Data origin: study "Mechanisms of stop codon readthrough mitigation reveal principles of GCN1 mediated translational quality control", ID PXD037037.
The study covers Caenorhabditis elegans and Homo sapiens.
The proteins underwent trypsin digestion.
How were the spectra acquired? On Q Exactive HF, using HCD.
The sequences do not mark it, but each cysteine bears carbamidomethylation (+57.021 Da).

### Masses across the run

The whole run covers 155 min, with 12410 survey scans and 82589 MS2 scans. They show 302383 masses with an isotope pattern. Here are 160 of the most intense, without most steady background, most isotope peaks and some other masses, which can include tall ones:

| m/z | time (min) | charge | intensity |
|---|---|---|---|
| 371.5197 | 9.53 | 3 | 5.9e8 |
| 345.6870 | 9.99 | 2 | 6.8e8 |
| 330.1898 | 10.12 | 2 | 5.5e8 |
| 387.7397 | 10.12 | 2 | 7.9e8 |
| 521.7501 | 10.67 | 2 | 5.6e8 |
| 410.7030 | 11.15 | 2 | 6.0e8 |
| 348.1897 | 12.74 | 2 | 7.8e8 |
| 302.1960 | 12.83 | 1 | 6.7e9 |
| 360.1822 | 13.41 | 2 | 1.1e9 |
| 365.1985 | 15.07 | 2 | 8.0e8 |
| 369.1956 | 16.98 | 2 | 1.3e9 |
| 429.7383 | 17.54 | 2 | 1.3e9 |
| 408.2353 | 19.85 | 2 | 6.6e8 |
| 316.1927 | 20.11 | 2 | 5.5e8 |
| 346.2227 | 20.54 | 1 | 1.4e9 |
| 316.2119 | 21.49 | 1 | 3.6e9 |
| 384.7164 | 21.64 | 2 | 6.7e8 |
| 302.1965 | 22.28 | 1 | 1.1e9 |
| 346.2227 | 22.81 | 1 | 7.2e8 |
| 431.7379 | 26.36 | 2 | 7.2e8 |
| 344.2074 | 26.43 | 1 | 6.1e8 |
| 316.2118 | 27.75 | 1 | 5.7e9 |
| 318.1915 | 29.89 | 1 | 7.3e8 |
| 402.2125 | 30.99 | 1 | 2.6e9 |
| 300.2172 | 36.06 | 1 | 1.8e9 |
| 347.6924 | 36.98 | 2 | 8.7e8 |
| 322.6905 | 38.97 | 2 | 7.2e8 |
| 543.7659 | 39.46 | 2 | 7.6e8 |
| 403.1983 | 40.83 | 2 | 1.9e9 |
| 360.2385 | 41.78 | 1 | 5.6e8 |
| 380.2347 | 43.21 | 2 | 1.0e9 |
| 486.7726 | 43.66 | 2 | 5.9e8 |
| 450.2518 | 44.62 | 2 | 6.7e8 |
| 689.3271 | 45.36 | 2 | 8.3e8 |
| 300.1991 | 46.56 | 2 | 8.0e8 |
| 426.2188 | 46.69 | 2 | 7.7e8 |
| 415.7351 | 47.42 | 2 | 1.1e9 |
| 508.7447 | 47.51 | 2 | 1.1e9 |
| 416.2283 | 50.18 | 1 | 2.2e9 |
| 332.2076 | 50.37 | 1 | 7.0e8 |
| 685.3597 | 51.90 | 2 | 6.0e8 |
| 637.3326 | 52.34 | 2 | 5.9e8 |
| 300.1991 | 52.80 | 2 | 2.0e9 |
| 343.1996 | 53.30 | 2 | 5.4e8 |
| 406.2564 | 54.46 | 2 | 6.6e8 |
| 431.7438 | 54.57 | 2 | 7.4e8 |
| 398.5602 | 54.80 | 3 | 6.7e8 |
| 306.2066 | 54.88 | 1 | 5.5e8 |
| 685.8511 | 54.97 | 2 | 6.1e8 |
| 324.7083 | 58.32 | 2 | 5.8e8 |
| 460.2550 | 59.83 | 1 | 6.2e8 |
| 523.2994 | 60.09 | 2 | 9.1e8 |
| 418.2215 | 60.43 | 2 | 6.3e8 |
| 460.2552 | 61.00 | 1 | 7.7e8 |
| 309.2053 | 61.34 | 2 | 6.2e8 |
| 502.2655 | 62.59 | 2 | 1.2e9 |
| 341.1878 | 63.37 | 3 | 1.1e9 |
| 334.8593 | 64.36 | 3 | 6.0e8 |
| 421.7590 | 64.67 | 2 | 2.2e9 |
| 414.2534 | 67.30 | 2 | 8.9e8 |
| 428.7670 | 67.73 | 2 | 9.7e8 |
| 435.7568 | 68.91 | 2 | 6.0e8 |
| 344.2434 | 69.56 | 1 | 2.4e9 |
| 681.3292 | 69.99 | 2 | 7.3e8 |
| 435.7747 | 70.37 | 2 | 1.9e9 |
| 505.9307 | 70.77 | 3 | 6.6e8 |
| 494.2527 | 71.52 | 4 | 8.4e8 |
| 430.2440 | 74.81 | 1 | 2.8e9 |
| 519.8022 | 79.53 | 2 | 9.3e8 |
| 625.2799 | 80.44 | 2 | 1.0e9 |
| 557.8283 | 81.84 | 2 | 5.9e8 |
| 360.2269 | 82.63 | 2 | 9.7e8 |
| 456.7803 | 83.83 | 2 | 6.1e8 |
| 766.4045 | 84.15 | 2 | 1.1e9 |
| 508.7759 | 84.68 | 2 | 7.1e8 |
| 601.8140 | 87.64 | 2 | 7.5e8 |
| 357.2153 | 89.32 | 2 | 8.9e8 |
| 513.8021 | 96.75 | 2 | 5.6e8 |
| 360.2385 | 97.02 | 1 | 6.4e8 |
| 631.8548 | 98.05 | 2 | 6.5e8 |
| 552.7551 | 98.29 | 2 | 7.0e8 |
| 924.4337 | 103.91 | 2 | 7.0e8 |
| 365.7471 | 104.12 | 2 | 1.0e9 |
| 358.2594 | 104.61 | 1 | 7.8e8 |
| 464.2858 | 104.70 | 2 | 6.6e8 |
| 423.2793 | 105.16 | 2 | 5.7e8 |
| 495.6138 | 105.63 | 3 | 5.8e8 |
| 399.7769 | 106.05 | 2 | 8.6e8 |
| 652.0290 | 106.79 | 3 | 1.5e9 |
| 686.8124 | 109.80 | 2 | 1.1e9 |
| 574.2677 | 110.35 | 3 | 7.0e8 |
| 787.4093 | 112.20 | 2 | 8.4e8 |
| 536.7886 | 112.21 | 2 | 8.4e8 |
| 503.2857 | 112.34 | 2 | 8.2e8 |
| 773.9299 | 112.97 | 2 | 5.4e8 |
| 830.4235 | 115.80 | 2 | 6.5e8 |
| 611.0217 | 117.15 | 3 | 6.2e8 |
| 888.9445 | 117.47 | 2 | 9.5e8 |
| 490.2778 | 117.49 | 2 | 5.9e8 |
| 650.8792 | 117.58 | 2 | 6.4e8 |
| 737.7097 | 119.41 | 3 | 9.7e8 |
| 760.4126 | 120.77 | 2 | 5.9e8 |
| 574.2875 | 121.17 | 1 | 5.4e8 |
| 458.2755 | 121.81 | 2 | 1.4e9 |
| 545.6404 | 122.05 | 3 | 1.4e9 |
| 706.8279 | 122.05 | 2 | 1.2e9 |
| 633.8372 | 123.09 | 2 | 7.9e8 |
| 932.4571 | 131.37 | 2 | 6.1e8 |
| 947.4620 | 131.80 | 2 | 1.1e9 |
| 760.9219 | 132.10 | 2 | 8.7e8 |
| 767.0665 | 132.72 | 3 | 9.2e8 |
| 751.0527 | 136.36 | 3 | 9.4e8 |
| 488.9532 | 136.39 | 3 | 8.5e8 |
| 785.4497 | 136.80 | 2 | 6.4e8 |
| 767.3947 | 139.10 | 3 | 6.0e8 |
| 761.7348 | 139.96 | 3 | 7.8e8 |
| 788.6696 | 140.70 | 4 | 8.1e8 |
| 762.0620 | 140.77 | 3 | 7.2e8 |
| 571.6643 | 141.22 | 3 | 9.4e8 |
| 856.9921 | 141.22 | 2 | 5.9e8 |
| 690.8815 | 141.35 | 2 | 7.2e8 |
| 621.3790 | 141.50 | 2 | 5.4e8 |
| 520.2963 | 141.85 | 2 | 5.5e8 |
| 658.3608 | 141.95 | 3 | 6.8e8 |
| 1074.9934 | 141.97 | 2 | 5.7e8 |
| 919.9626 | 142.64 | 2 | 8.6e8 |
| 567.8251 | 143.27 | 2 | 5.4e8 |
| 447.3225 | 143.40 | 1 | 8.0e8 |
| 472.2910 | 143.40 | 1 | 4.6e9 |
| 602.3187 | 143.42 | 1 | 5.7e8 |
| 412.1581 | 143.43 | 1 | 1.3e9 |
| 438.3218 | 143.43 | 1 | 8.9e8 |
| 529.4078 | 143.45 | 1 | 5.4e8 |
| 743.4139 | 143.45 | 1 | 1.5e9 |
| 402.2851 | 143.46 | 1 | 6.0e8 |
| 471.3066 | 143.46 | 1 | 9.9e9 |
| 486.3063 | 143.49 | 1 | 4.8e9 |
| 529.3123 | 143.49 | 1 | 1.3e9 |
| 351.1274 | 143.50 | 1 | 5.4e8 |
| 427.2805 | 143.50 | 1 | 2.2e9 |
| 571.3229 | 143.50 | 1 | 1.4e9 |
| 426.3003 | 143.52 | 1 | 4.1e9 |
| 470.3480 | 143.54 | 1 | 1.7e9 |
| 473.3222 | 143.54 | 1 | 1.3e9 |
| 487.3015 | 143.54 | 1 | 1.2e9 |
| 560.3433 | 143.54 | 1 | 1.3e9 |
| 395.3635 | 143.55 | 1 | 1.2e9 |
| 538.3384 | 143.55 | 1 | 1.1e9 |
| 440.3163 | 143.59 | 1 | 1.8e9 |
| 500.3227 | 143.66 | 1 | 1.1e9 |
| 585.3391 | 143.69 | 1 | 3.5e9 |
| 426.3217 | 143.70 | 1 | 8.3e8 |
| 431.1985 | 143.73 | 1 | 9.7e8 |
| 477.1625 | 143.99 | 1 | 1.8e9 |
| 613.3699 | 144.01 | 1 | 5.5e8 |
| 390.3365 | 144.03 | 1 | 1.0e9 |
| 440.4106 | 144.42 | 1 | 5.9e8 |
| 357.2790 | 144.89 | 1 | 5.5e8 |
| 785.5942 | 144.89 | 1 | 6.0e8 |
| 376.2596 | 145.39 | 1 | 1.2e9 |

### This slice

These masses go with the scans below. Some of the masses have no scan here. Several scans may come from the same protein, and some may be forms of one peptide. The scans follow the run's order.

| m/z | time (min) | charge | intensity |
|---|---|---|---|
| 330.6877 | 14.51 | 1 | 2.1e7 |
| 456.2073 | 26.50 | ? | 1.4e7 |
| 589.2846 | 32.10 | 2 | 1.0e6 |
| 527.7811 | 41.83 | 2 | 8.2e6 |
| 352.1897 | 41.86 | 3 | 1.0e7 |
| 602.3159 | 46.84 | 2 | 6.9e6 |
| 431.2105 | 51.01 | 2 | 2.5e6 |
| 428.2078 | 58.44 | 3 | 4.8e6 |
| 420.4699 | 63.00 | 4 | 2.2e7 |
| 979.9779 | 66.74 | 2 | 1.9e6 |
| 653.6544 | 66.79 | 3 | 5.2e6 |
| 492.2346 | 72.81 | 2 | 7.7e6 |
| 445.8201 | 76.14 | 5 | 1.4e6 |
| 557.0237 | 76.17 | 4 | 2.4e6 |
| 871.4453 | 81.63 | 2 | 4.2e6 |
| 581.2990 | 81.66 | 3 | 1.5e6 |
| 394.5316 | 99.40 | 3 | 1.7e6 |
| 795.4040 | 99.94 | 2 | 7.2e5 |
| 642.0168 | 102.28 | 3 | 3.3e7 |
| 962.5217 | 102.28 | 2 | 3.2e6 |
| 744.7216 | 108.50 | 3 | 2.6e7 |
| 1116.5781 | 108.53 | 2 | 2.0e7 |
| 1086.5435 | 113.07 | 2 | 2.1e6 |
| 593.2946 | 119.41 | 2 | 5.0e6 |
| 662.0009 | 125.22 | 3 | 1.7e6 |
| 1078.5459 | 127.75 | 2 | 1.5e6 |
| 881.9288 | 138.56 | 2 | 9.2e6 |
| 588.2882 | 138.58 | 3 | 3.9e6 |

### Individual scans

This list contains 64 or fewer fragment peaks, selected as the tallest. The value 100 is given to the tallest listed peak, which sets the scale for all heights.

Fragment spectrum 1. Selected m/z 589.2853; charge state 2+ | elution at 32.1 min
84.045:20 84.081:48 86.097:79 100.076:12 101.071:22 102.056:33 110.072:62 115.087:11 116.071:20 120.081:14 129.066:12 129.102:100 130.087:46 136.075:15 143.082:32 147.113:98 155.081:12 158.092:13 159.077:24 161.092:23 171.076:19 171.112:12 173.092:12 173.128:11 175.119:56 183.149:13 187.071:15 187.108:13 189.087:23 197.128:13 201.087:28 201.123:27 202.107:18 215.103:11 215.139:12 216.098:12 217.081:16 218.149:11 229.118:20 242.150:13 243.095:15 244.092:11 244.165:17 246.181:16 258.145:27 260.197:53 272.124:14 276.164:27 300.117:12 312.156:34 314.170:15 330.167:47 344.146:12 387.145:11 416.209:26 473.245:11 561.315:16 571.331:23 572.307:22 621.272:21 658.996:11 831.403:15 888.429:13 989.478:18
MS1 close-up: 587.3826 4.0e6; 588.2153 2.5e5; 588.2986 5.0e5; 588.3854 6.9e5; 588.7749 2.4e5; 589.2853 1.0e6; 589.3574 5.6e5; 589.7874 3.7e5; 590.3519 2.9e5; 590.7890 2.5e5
Peak assignments:
147.113 → y1
621.272 → y5
831.403 → y7
416.209 → y7 2+
888.429 → y8
989.478 → y9
189.087 → b2
129.102 → y1-H2O
130.087 → y1-NH3
258.145 → y2-H2O
171.076 → b2-H2O
272.124 → b3-H2O
161.092 → a2
312.156 → int(ITD-H2O)
330.167 → int(ITD)
84.045 → E-H2O immonium
84.081 → K-NH3 immonium
86.097 → L/I immonium
102.056 → E immonium
Peptide: STTGPITDEEK (99%)

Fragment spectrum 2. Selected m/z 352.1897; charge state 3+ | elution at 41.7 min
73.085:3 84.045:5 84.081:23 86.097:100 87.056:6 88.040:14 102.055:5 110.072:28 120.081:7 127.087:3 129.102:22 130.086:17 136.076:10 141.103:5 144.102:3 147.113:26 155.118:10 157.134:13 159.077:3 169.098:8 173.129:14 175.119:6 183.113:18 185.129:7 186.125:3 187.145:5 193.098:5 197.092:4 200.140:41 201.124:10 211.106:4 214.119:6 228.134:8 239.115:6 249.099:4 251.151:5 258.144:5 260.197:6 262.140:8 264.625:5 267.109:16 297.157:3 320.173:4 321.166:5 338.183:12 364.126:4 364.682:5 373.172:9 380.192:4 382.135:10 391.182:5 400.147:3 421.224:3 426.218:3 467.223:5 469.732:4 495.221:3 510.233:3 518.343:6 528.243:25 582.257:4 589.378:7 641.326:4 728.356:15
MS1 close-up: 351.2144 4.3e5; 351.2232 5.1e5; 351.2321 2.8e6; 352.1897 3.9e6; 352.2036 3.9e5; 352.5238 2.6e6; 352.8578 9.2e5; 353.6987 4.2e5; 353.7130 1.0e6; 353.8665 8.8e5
Peak assignments:
147.113 → y1
262.140 → y2
391.182 → y3
528.243 → y4
264.625 → y4 2+
641.326 → y5
321.166 → y5 2+
728.356 → y6
364.682 → y6 2+
421.224 → y7 2+
214.119 → b2
129.102 → y1-H2O
130.086 → y1-NH3
373.172 → y3-H2O
510.233 → y4-H2O
469.732 → y8-NH3 2+
197.092 → b2-NH3
186.125 → a2
173.129 → int(LS-CO)
183.113 → int(LS-H2O)
200.140 → int(NL-CO)
201.124 → int(LS)
228.134 → int(NL)
239.115 → int(HE-CO)
249.099 → int(HE-H2O)
251.151 → int(IH)
267.109 → int(HE)
320.173 → int(SIH-H2O)
338.183 → int(SIH)
364.126 → int(HED-H2O)
380.192 → int(IHE)
382.135 → int(HED)
467.223 → int(SIHE)
495.221 → int(IHED)
84.045 → E-H2O immonium
84.081 → K-NH3 immonium
86.097 → L/I immonium
87.056 → N immonium
88.040 → D immonium
102.055 → E immonium
110.072 → H immonium
Peptide: VNLSIHEDK (99%)

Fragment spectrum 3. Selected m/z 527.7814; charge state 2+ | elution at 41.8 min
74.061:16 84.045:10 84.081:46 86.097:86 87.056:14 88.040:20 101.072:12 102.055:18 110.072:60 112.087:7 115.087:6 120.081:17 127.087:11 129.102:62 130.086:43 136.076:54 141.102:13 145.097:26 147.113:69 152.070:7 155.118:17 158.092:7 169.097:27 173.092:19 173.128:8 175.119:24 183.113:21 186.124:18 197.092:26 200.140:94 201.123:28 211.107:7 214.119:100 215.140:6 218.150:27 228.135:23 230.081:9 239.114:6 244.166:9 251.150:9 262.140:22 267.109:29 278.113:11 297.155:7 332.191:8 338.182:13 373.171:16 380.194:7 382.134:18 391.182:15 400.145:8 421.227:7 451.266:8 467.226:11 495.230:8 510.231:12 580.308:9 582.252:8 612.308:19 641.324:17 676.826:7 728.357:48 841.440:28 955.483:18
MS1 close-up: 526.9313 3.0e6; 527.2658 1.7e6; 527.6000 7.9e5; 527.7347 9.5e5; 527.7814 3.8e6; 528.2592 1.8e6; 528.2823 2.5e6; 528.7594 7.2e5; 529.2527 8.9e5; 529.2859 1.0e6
Same neutral mass as scan 2, in a different charge state and at about the same time. Shared peaks include that scan's b2, y1, y2, y3, y5, y6 and y7 2+.
Peak assignments:
147.113 → y1
262.140 → y2
391.182 → y3
641.324 → y5
728.357 → y6
841.440 → y7
421.227 → y7 2+
955.483 → y8
214.119 → b2
129.102 → y1-H2O
130.086 → y1-NH3
373.171 → y3-H2O
510.231 → y4-H2O
197.092 → b2-NH3
186.124 → a2
173.128 → int(LS-CO)
183.113 → int(LS-H2O)
200.140 → int(NL-CO)
201.123 → int(LS)
228.135 → int(NL)
239.114 → int(HE-CO)
251.150 → int(IH)
267.109 → int(HE)
338.182 → int(SIH)
380.194 → int(IHE)
382.134 → int(HED)
451.266 → int(LSIH)
467.226 → int(SIHE)
84.045 → E-H2O immonium
84.081 → K-NH3 immonium
86.097 → L/I immonium
87.056 → N immonium
88.040 → D immonium
102.055 → E immonium
110.072 → H immonium
Peptide: VNLSIHEDK (99%)

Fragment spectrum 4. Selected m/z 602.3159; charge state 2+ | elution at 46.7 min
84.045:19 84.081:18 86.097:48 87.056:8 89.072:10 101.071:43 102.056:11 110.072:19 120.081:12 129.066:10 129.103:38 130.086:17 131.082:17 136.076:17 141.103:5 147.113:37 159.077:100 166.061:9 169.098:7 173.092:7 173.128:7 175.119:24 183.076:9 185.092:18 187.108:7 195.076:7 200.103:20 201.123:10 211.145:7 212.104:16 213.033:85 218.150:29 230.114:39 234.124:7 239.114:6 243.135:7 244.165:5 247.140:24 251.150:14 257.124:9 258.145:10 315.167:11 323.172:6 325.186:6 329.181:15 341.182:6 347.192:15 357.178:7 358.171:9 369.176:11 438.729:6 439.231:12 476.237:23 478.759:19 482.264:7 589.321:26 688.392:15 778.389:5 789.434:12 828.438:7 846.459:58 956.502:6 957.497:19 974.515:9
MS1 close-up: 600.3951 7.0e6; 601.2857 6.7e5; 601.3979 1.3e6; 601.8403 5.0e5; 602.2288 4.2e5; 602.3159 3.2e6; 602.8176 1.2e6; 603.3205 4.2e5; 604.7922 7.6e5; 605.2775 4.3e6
Peak assignments:
147.113 → y1
218.150 → y2
347.192 → y3
476.237 → y4
589.321 → y5
688.392 → y6
789.434 → y7
846.459 → y8
974.515 → y9
159.077 → b2
230.114 → b3
358.171 → b4
129.103 → y1-H2O
130.086 → y1-NH3
201.123 → y2-NH3
329.181 → y3-H2O
828.438 → y8-H2O
956.502 → y9-H2O
957.497 → y9-NH3
478.759 → y9-H2O 2+
212.104 → b3-H2O
131.082 → a2
129.066 → int(GA)
200.103 → int(AQ)
243.135 → int(LE)
257.124 → int(GAQ)
258.145 → int(GTV)
84.045 → E-H2O immonium
84.081 → K-NH3 immonium
86.097 → L/I immonium
101.071 → Q immonium
102.056 → E immonium
Peptide: TGAQGTVLEEAK (99%)

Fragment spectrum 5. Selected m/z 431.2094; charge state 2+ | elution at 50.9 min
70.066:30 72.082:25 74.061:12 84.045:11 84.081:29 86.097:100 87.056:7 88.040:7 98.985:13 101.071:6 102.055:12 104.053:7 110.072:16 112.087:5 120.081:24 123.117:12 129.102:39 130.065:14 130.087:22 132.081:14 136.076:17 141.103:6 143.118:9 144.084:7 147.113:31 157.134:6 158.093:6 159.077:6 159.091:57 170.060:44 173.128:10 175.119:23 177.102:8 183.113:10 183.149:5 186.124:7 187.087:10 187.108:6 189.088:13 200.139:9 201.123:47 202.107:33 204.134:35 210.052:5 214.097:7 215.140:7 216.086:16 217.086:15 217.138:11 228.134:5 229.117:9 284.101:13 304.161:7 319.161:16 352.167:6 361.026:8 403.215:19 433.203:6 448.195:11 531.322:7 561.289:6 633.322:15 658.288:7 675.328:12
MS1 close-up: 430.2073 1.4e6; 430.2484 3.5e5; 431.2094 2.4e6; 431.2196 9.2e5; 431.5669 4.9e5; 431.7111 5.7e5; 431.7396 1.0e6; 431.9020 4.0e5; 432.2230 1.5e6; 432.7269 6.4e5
Peak assignments:
147.113 → y1
204.134 → y2
319.161 → y3
561.289 → y5
675.328 → y6
658.288 → b5
129.102 → y1-H2O
130.087 → y1-NH3
186.124 → y2-H2O
187.108 → y2-NH3
284.101 → b2-NH3
84.045 → E-H2O immonium
84.081 → K-NH3 immonium
86.097 → L/I immonium
87.056 → N immonium
88.040 → D immonium
102.055 → E immonium
159.091 → W immonium
Peptide: WNIEDGK (99%)

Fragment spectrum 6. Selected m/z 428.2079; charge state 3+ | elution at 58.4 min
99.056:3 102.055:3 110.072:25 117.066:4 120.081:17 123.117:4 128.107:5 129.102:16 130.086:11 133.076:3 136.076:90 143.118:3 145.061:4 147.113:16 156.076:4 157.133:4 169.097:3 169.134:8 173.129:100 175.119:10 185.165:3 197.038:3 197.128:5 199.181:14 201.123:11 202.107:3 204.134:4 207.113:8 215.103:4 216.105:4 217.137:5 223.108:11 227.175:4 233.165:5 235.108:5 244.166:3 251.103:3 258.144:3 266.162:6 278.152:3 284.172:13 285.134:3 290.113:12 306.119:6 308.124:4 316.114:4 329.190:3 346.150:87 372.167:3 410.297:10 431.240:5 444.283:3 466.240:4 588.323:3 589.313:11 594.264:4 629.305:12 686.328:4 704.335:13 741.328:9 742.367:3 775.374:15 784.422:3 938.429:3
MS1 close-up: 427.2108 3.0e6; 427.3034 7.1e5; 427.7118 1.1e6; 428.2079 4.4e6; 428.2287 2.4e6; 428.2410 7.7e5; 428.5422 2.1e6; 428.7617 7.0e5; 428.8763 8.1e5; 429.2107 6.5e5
Peak assignments:
147.113 → y1
284.172 → y2
431.240 → y3
589.313 → y5
704.335 → y6
775.374 → y7
938.429 → y8
201.123 → b2
258.144 → b3
129.102 → y1-H2O
130.086 → y1-NH3
266.162 → y2-H2O
686.328 → y6-H2O
173.129 → a2
117.066 → int(GS-CO)
145.061 → int(GS)
207.113 → int(YA-CO)
223.108 → int(SY-CO)
235.108 → int(YA)
251.103 → int(SY)
285.134 → int(FH)
290.113 → int(GSY-H2O)
308.124 → int(GSY)
110.072 → H immonium
120.081 → F immonium
136.076 → Y immonium
Peptide: SLGSYADGTFHK (99%)

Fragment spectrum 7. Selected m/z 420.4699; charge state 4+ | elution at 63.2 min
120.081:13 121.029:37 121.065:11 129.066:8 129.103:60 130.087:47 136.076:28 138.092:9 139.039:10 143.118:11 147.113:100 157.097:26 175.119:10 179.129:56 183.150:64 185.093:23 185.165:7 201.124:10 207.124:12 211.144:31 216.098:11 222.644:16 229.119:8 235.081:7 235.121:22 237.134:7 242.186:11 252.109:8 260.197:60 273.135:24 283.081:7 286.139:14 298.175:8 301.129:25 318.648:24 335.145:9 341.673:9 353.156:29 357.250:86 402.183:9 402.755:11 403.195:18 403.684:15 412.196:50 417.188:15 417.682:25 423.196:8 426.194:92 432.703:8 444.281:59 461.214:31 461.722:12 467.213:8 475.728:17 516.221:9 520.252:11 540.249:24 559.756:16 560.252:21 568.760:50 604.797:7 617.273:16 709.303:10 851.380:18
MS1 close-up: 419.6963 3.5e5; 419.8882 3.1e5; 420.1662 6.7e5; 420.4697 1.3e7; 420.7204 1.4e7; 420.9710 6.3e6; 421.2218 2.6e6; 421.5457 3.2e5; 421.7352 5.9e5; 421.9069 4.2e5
Peak assignments:
147.113 → y1
260.197 → y2
357.250 → y3
179.129 → y3 2+
444.281 → y4
222.644 → y4 2+
216.098 → b2
353.156 → b3
516.221 → b4
617.273 → b5
851.380 → b7
426.194 → b7 2+
475.728 → b8 2+
540.249 → b9 2+
568.760 → b10 2+
129.103 → y1-H2O
130.087 → y1-NH3
242.186 → y2-H2O
335.145 → b3-H2O
417.188 → b7-H2O 2+
417.682 → b7-NH3 2+
467.213 → b8-NH3 2+
559.756 → b10-H2O 2+
560.252 → b10-NH3 2+
157.097 → int(GV)
183.150 → int(PL-CO)
185.093 → int(SP)
201.124 → int(VE-CO)
207.124 → int(PH-CO)
211.144 → int(PL)
229.119 → int(VE)
235.121 → int(PH)
237.134 → int(HV)
252.109 → int(NH)
273.135 → int(HY-CO)
286.139 → int(VEG)
298.175 → int(SPL)
301.129 → int(HY)
423.196 → int(HVEG)
520.252 → int(PHVEG)
136.076 → Y immonium
Peptide: TNHYTPHVEGVSPLK (99%)

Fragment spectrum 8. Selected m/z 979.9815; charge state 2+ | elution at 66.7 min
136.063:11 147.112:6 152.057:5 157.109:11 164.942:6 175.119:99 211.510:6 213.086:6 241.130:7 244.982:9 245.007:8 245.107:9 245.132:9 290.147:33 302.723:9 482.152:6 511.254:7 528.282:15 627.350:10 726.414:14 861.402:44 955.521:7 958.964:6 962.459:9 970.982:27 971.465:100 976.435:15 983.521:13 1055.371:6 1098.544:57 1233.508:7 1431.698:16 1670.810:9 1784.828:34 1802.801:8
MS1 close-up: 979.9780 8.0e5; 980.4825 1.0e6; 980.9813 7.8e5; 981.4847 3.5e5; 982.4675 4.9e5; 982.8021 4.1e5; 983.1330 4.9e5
Peak assignments:
175.119 → y1
290.147 → y2
861.402 → y7
976.435 → y8
1431.698 → y12
528.282 → b4
627.350 → b5
726.414 → b6
983.521 → b8
1098.544 → b9
1784.828 → b15
157.109 → y1-H2O
511.254 → b4-NH3
955.521 → a8
970.982 → precursor-H2O 2+
971.465 → precursor-NH3 2+
Peptide: RELEVVQEDNQSLEDR (90%)

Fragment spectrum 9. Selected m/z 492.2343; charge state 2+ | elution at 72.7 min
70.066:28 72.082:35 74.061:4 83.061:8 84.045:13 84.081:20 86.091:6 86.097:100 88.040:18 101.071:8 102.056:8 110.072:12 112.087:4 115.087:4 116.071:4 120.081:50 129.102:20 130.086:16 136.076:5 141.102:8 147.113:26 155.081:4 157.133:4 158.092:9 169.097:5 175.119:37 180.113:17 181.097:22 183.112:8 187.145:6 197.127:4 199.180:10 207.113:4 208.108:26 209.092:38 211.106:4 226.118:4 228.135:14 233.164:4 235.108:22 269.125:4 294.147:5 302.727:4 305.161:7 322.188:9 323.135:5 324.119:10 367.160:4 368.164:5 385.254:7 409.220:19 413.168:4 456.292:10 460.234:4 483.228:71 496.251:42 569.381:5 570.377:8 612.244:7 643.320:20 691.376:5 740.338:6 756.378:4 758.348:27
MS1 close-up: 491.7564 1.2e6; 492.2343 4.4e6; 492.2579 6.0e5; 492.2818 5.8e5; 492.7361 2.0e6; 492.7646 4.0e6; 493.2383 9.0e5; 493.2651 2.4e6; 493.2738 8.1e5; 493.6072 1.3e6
Peak assignments:
175.119 → y1
322.188 → y2
409.220 → y3
496.251 → y4
643.320 → y5
758.348 → y6
226.118 → b2
158.092 → y1-NH3
305.161 → y2-NH3
740.338 → y6-H2O
208.108 → b2-H2O
209.092 → b2-NH3
323.135 → b3-H2O
324.119 → b3-NH3
101.071 → a1
483.228 → precursor-H2O 2+
207.113 → int(FS-CO)
235.108 → int(FS)
70.066 → P immonium
84.045 → Q-NH3 immonium
88.040 → D immonium
112.087 → R-NH3 immonium
120.081 → F immonium
Peptide: QPDFSSFR (99%)

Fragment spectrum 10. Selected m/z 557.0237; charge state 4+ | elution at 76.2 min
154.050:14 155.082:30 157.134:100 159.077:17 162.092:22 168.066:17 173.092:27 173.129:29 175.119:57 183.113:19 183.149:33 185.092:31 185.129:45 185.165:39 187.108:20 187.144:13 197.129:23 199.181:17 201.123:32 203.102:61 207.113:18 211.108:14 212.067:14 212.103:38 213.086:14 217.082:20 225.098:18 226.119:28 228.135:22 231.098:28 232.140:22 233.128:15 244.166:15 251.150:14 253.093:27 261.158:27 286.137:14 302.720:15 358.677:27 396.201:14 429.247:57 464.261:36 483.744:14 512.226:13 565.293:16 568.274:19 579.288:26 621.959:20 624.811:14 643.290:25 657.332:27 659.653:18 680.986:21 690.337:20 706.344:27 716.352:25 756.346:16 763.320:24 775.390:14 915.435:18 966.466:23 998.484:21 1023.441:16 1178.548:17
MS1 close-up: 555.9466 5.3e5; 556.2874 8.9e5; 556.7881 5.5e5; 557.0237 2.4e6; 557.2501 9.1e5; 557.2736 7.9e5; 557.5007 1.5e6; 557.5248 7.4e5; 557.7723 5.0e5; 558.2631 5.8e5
Peak assignments:
175.119 → y1
464.261 → y4
579.288 → y5
716.352 → y6
358.677 → y6 2+
915.435 → y8
643.290 → y16 3+
680.986 → y17 3+
185.129 → b2
998.484 → y9-CH4SO
157.134 → a2
Peptide: ALLNNSHYLHM[Oxidation]AQHDFAAR (90%)

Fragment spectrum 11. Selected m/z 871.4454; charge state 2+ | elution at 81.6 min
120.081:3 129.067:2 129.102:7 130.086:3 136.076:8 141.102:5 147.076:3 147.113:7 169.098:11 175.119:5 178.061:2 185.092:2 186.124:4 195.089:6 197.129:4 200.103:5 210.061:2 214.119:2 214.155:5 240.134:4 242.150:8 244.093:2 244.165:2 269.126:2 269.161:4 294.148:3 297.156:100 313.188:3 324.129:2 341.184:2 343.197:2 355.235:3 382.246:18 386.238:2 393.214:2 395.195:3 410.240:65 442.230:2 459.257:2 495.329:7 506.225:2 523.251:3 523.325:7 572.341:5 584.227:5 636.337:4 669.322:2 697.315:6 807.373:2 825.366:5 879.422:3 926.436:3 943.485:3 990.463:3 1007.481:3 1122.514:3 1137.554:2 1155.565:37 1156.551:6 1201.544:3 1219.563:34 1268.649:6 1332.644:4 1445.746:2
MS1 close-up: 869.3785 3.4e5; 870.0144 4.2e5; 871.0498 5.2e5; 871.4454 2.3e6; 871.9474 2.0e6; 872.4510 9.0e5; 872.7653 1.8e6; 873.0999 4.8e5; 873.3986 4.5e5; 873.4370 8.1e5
Peak assignments:
147.113 → y1
294.148 → y2
395.195 → y3
523.251 → y4
636.337 → y5
879.422 → y8
1007.481 → y9
1122.514 → y10
1219.563 → y11
1332.644 → y12
1445.746 → y13
169.098 → b2
297.156 → b3
410.240 → b4
523.325 → b5
129.102 → y1-H2O
130.086 → y1-NH3
459.257 → y4-CH4SO
506.225 → y4-NH3
572.341 → y5-CH4SO
943.485 → y9-CH4SO
990.463 → y9-NH3
1155.565 → y11-CH4SO
1201.544 → y11-H2O
1268.649 → y12-CH4SO
393.214 → b4-NH3
141.102 → a2
269.161 → a3
382.246 → a4
495.329 → a5
200.103 → int(AQ)
214.155 → int(QI-CO)
242.150 → int(QI)
244.093 → int(DQ)
313.188 → int(AQI)
343.197 → int(IQT)
355.235 → int(QII)
584.227 → int(PDQGGE)
Peptide: PAQIIPDQGGEIQTM[Oxidation]K (99%)

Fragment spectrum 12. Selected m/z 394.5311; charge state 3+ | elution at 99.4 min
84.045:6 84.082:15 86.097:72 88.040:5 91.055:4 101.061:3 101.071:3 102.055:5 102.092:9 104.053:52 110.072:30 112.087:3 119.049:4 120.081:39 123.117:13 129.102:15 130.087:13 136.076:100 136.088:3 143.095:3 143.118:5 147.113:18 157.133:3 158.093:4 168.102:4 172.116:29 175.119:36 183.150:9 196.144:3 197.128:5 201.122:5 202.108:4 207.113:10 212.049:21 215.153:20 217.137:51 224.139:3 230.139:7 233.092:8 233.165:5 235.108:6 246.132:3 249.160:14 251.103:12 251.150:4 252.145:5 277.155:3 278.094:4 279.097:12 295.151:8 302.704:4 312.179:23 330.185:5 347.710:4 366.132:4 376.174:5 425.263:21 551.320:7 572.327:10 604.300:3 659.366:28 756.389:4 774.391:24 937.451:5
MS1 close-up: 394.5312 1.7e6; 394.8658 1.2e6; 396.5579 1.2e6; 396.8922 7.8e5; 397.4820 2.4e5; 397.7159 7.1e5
Peak assignments:
175.119 → y1
312.179 → y2
425.263 → y3
572.327 → y4
659.366 → y5
330.185 → y5 2+
774.391 → y6
937.451 → y7
158.093 → y1-NH3
295.151 → y2-NH3
217.137 → a2
207.113 → int(SF-CO)
235.108 → int(SF)
249.160 → int(LY-CO)
251.103 → int(YD-CO)
251.150 → int(IH)
277.155 → int(LY)
279.097 → int(YD)
366.132 → int(YDS)
86.097 → L/I immonium
88.040 → D immonium
104.053 → M immonium
110.072 → H immonium
112.087 → R-NH3 immonium
120.081 → F immonium
136.076 → Y immonium
Peptide: MLYDSFIHR (99%)

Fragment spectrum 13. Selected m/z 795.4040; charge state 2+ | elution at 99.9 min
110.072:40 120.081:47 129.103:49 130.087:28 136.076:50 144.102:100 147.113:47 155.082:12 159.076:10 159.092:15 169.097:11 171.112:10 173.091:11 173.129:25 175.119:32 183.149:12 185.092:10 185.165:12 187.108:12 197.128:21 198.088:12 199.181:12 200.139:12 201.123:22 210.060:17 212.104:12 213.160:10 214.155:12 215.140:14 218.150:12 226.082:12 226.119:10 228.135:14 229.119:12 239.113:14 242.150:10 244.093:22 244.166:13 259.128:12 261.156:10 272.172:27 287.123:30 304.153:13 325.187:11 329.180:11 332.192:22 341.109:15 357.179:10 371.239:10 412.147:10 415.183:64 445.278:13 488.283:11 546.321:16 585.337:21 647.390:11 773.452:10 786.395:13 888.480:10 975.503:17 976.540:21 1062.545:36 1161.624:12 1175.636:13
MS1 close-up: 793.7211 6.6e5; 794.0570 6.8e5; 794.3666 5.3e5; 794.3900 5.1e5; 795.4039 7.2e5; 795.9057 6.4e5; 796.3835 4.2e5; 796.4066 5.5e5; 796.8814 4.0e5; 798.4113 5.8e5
Peak assignments:
175.119 → y1
272.172 → y2
371.239 → y3
647.390 → y5
976.540 → y8
1161.624 → y10
226.082 → b2-NH3
341.109 → b3-NH3
412.147 → b4-NH3
786.395 → precursor-H2O 2+
136.076 → Y immonium
Peptide: QNDAGQTVELYVPR (80%); none of these (20%)

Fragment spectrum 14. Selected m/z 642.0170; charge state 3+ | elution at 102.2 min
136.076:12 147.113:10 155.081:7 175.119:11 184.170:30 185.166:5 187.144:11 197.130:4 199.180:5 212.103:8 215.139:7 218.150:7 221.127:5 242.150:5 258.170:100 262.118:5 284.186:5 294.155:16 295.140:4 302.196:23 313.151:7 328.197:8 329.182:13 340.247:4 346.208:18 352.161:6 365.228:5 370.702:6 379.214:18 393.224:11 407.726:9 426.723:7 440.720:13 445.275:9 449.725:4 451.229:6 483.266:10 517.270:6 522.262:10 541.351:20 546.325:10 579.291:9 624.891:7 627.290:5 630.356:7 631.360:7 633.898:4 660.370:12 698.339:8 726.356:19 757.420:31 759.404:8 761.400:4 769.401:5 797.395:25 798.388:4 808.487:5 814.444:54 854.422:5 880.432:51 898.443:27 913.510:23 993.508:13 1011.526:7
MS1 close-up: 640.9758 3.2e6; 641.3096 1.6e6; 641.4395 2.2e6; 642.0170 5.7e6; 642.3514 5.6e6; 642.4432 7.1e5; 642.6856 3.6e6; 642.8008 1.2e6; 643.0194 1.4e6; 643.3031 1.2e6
Peak assignments:
147.113 → y1
218.150 → y2
346.208 → y3
445.275 → y4
546.325 → y5
660.370 → y6
757.420 → y7
379.214 → y7 2+
814.444 → y8
407.726 → y8 2+
913.510 → y9
294.155 → b3
393.224 → b4
522.262 → b5
579.291 → b6
726.356 → b7
797.395 → b8
898.443 → b9
449.725 → b9 2+
1011.526 → b10
328.197 → y3-H2O
329.182 → y3-NH3
370.702 → y7-NH3 2+
880.432 → b9-H2O
440.720 → b9-H2O 2+
993.508 → b10-H2O
365.228 → a4
769.401 → a8
155.081 → int(GP)
187.144 → int(TI-CO)
197.130 → int(TI-H2O)
212.103 → int(PN)
215.139 → int(TI)
295.140 → int(PNT-H2O)
313.151 → int(PNT)
Peptide: VGHVEGFATIVGPNTVQAK (99%)

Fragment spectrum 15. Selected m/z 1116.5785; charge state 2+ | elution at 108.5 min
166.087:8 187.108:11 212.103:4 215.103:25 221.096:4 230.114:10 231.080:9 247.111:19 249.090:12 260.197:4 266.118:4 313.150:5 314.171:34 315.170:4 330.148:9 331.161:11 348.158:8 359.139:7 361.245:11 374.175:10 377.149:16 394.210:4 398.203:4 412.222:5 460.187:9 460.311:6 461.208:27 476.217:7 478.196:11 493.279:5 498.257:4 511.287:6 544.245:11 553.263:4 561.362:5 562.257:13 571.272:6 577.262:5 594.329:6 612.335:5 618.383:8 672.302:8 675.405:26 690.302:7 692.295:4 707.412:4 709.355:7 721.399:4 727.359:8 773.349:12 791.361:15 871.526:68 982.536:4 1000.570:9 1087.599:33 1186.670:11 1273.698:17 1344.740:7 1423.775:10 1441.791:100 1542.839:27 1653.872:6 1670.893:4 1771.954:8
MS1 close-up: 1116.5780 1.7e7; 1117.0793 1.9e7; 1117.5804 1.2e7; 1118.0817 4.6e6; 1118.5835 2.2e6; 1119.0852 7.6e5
Peak assignments:
260.197 → y2
361.245 → y3
460.311 → y4
561.362 → y5
618.383 → y6
675.405 → y7
871.526 → y9
1000.570 → y10
1087.599 → y11
1186.670 → y12
1273.698 → y13
1344.740 → y14
1441.791 → y15
721.399 → y15 2+
1542.839 → y16
1670.893 → y17
1771.954 → y18
215.103 → b2
314.171 → b3
461.208 → b4
562.257 → b5
791.361 → b7
1423.775 → y15-H2O
1653.872 → y17-NH3
498.257 → b5-CH4SO
544.245 → b5-H2O
672.302 → b6-H2O
727.359 → b7-CH4SO
773.349 → b7-H2O
187.108 → a2
212.103 → int(TQ-H2O)
221.096 → int(M[Oxidation]T-CO)
230.114 → int(TQ)
231.080 → int(M[Oxidation]T-H2O)
247.111 → int(VM[Oxidation])
249.090 → int(M[Oxidation]T)
313.150 → int(TQT-H2O)
330.148 → int(VM[Oxidation]T-H2O)
331.161 → int(TQT)
348.158 → int(VM[Oxidation]T)
359.139 → int(M[Oxidation]TQ-H2O)
377.149 → int(M[Oxidation]TQ)
398.203 → int(QTPA)
412.222 → int(PVGGT)
476.217 → int(VM[Oxidation]TQ)
478.196 → int(M[Oxidation]TQT)
511.287 → int(PVGGTV)
571.272 → int(PASVSE)
Peptide: DVVM[Oxidation]TQTPASVSEPVGGTVTIK (99%)

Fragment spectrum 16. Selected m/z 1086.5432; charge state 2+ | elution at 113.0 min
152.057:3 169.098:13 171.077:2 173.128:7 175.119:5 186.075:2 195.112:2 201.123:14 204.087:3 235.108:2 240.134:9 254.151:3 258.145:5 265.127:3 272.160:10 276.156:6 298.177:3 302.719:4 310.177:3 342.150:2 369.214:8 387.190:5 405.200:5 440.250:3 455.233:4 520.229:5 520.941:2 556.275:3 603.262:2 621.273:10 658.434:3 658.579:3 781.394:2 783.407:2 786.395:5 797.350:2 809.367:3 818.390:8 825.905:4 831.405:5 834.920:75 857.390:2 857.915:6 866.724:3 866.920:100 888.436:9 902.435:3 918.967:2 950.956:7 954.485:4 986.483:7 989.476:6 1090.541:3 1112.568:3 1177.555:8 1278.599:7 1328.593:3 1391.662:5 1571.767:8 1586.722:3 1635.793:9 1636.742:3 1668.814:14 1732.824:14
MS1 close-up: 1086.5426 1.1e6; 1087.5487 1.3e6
Against scan 1, the neutral mass is about 994.52 Da heavier. Shared peaks include scan 1's y5, y7, y8 and y9.
Peak assignments:
276.156 → y2
405.200 → y3
520.229 → y4
621.273 → y5
831.405 → y7
888.436 → y8
989.476 → y9
1090.541 → y10
1177.555 → y11
1278.599 → y12
1635.793 → y15
818.390 → y15 2+
1732.824 → y16
866.920 → y16 2+
902.435 → y17 2+
950.956 → y18 2+
986.483 → y19 2+
201.123 → b2
272.160 → b3
369.214 → b4
440.250 → b5
781.394 → b8
258.145 → y2-H2O
387.190 → y3-H2O
603.262 → y5-H2O
786.395 → y15-CH4SO 2+
834.920 → y16-CH4SO 2+
857.915 → y16-H2O 2+
918.967 → y18-CH4SO 2+
954.485 → y19-CH4SO 2+
254.151 → b3-H2O
173.128 → a2
169.098 → int(AP)
195.112 → int(PP)
240.134 → int(APA)
342.150 → int(PPM[Oxidation])
455.233 → int(PPM[Oxidation]L)
Peptide: SIAPAPPM[Oxidation]LTSTTGPITDEEK (99%)

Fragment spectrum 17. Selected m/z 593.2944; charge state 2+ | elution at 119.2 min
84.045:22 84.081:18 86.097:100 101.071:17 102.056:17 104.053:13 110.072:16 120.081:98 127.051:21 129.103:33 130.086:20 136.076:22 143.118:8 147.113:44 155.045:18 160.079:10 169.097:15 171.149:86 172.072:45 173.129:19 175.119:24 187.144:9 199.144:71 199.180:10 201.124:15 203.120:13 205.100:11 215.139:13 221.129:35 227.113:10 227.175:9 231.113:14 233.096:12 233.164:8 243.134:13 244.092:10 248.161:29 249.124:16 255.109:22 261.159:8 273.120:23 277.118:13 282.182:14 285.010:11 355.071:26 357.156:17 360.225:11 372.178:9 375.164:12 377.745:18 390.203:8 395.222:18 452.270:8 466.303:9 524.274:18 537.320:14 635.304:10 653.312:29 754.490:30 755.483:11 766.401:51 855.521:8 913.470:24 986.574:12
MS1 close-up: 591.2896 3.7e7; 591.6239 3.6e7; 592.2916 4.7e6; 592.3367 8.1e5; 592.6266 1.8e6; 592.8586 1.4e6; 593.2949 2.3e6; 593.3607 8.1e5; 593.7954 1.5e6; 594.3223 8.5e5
Peak assignments:
147.113 → y1
248.161 → y2
524.274 → y4
653.312 → y5
766.401 → y6
913.470 → y7
172.072 → b2
273.120 → b3
129.103 → y1-H2O
130.086 → y1-NH3
635.304 → y5-H2O
155.045 → b2-NH3
255.109 → b3-H2O
372.178 → int(LEE)
390.203 → int(FLE)
84.045 → E-H2O immonium
84.081 → K-NH3 immonium
86.097 → L/I immonium
102.056 → E immonium
120.081 → F immonium
Peptide: GNTFLEEFTK (99%)

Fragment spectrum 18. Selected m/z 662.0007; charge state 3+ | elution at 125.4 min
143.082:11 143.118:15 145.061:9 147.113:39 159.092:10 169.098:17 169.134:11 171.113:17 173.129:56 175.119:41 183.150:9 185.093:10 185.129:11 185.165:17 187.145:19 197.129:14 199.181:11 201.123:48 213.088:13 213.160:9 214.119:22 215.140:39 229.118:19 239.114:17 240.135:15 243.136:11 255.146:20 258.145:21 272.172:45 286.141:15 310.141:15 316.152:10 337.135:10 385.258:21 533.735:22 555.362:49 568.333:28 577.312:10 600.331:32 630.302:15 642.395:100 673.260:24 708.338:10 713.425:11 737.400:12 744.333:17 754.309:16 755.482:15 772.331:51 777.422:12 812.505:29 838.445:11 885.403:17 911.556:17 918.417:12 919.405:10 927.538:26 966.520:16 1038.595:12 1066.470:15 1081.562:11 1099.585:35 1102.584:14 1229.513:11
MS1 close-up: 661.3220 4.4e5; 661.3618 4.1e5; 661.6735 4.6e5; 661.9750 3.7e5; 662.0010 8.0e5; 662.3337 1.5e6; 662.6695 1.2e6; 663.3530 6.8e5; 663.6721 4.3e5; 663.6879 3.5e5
Peak assignments:
175.119 → y1
272.172 → y2
385.258 → y3
555.362 → y5
642.395 → y6
755.482 → y7
812.505 → y8
1099.585 → y11
239.114 → b2
673.260 → b6
337.135 → b6 2+
772.331 → b7
1229.513 → b12
255.146 → y2-NH3
1081.562 → y11-H2O
708.338 → b7-CH4SO
744.333 → a7
143.118 → int(IG-CO)
145.061 → int(SG)
171.113 → int(IG)
173.129 → int(LS-CO)
185.165 → int(VI-CO)
201.123 → int(LS)
213.160 → int(VI)
240.135 → int(GLS-H2O)
258.145 → int(GLS)
286.141 → int(EGV)
Peptide: THTM[Oxidation]EGVIGDN[Deamidated]GLSGIIPR (98%)

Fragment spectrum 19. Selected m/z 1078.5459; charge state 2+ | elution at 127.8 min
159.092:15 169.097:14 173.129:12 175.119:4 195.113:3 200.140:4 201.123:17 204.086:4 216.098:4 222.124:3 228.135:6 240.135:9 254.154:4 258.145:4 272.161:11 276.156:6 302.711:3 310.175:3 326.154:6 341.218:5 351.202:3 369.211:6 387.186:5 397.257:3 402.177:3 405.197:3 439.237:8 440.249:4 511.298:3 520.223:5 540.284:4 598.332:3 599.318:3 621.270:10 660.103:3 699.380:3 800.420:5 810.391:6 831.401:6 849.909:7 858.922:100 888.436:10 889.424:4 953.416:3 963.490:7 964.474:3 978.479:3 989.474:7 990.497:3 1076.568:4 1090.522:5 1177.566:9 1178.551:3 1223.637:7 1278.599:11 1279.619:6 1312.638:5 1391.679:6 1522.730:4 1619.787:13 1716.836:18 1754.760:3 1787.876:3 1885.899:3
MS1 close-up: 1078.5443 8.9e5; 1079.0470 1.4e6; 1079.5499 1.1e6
Compared with scan 16, the neutral mass is about 15.99 Da lighter. The peaks in common include scan 16's y4, y5, y7, y8, y9, y10, y11 and y12. Shifted by that mass, divided by the ion's charge: that scan's y15 to 1619.787, y15 2+ to 810.391, y16 to 1716.836, y16 2+ to 858.922, y19 2+ to 978.479.
Peak assignments:
276.156 → y2
405.197 → y3
520.223 → y4
621.270 → y5
831.401 → y7
888.436 → y8
989.474 → y9
1090.522 → y10
1177.566 → y11
1278.599 → y12
1391.679 → y13
1522.730 → y14
1619.787 → y15
810.391 → y15 2+
1716.836 → y16
858.922 → y16 2+
1787.876 → y17
978.479 → y19 2+
201.123 → b2
272.161 → b3
369.211 → b4
440.249 → b5
258.145 → y2-H2O
387.186 → y3-H2O
849.909 → y16-H2O 2+
254.154 → b3-H2O
351.202 → b4-H2O
173.129 → a2
341.218 → a4
169.097 → int(AP)
195.113 → int(PP)
240.135 → int(APA)
326.154 → int(PPM)
439.237 → int(PPML)
540.284 → int(PPMLT)
Peptide: SIAPAPPMLTSTTGPITDEEK (99%)

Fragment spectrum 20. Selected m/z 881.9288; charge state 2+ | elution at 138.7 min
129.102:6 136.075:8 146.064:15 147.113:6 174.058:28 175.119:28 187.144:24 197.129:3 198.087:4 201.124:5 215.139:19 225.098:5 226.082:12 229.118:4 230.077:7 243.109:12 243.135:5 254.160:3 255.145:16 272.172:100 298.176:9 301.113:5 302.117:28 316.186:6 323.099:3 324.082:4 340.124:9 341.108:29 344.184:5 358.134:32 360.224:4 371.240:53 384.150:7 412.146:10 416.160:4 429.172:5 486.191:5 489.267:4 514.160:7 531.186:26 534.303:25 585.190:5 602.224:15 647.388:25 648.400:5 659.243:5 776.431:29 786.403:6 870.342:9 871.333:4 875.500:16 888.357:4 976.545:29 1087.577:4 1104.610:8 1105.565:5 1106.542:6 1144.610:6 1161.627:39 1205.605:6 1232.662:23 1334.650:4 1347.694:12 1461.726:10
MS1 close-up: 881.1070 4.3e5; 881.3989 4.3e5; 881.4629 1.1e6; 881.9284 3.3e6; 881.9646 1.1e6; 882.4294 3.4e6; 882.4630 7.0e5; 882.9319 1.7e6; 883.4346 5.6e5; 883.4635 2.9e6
Peak assignments:
175.119 → y1
272.172 → y2
371.240 → y3
534.303 → y4
647.388 → y5
776.431 → y6
875.500 → y7
976.545 → y8
1104.610 → y9
1161.627 → y10
1232.662 → y11
1347.694 → y12
1461.726 → y13
174.058 → b1
302.117 → b2
416.160 → b3
531.186 → b4
602.224 → b5
659.243 → b6
888.357 → b8
254.160 → y2-H2O
255.145 → y2-NH3
1087.577 → y9-NH3
1144.610 → y10-NH3
514.160 → b4-NH3
870.342 → b8-H2O
871.333 → b8-NH3
146.064 → a1
197.129 → int(VP)
201.124 → int(TV)
215.139 → int(EL-CO)
229.118 → int(VE)
230.077 → int(ND)
243.109 → int(QN)
243.135 → int(EL)
301.113 → int(NDA)
358.134 → int(QND)
429.172 → int(QNDA)
136.075 → Y immonium
Peptide: [Acetyl]-MQNDAGQTVELYVPR (99%)

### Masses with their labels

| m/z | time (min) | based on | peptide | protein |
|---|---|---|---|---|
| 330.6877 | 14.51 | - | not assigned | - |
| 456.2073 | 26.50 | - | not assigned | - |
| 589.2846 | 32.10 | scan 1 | STTGPITDEEK | unc-116 |
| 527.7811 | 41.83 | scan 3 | VNLSIHEDK | unc-116 |
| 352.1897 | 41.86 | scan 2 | VNLSIHEDK | unc-116 |
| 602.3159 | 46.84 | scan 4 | TGAQGTVLEEAK | unc-116 |
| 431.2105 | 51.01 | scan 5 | WNIEDGK | Decapping nuclease (O62317) |
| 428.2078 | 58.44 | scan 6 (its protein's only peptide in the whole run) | SLGSYADGTFHK | pugs-6 (rests on one peptide) |
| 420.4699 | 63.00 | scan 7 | TNHYTPHVEGVSPLK | dkc-1 |
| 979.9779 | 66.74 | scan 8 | RELEVVQEDNQSLEDR | unc-116 |
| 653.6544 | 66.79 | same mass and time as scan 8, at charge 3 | RELEVVQEDNQSLEDR | unc-116 |
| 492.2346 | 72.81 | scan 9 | QPDFSSFR | clec-196 |
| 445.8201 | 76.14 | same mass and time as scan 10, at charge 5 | ALLNNSHYLHM[Oxidation]AQHDFAAR | dld-1 |
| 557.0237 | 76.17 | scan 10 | ALLNNSHYLHM[Oxidation]AQHDFAAR | dld-1 |
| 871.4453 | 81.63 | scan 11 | PAQIIPDQGGEIQTM[Oxidation]K | pwp-1 |
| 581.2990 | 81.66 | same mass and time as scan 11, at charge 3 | PAQIIPDQGGEIQTM[Oxidation]K | pwp-1 |
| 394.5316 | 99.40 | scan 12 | MLYDSFIHR | lin-38 |
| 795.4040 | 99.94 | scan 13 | QNDAGQTVELYVPR (uncertain) | rps-21, if the peptide is right |
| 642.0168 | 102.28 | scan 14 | VGHVEGFATIVGPNTVQAK | dld-1 |
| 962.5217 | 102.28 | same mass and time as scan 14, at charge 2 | VGHVEGFATIVGPNTVQAK | dld-1 |
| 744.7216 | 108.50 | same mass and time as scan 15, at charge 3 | DVVM[Oxidation]TQTPASVSEPVGGTVTIK | - |
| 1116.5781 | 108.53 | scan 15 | DVVM[Oxidation]TQTPASVSEPVGGTVTIK | - |
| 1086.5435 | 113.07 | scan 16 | SIAPAPPM[Oxidation]LTSTTGPITDEEK | unc-116 |
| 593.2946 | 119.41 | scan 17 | GNTFLEEFTK | Decapping nuclease (O62317) |
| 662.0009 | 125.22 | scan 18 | THTM[Oxidation]EGVIGDN[Deamidated]GLSGIIPR | unc-116 |
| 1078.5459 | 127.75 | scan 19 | SIAPAPPMLTSTTGPITDEEK | unc-116 |
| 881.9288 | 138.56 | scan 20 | [Acetyl]-MQNDAGQTVELYVPR | rps-21 |
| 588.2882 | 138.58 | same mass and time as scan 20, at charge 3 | [Acetyl]-MQNDAGQTVELYVPR | rps-21 |

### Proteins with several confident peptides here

- Scans 1, 2, 3, 4, 8, 16, 18 and 19: 6 peptides of Kinesin heavy chain (unc-116, P34540). These scans cover residues 95-113, 154-162, 244-255, 408-428 and 524-539 of its 815 residues.
- Scans 5 and 17: 2 peptides of Decapping nuclease (CELE_M01G12.9, O62317). These scans cover residues 400-406 and 452-461 of its 469 residues.
- Scans 10 and 14: 2 peptides of Dihydrolipoyl dehydrogenase, mitochondrial (dld-1, O17953). These scans cover residues 78-96 and 133-151 of its 495 residues.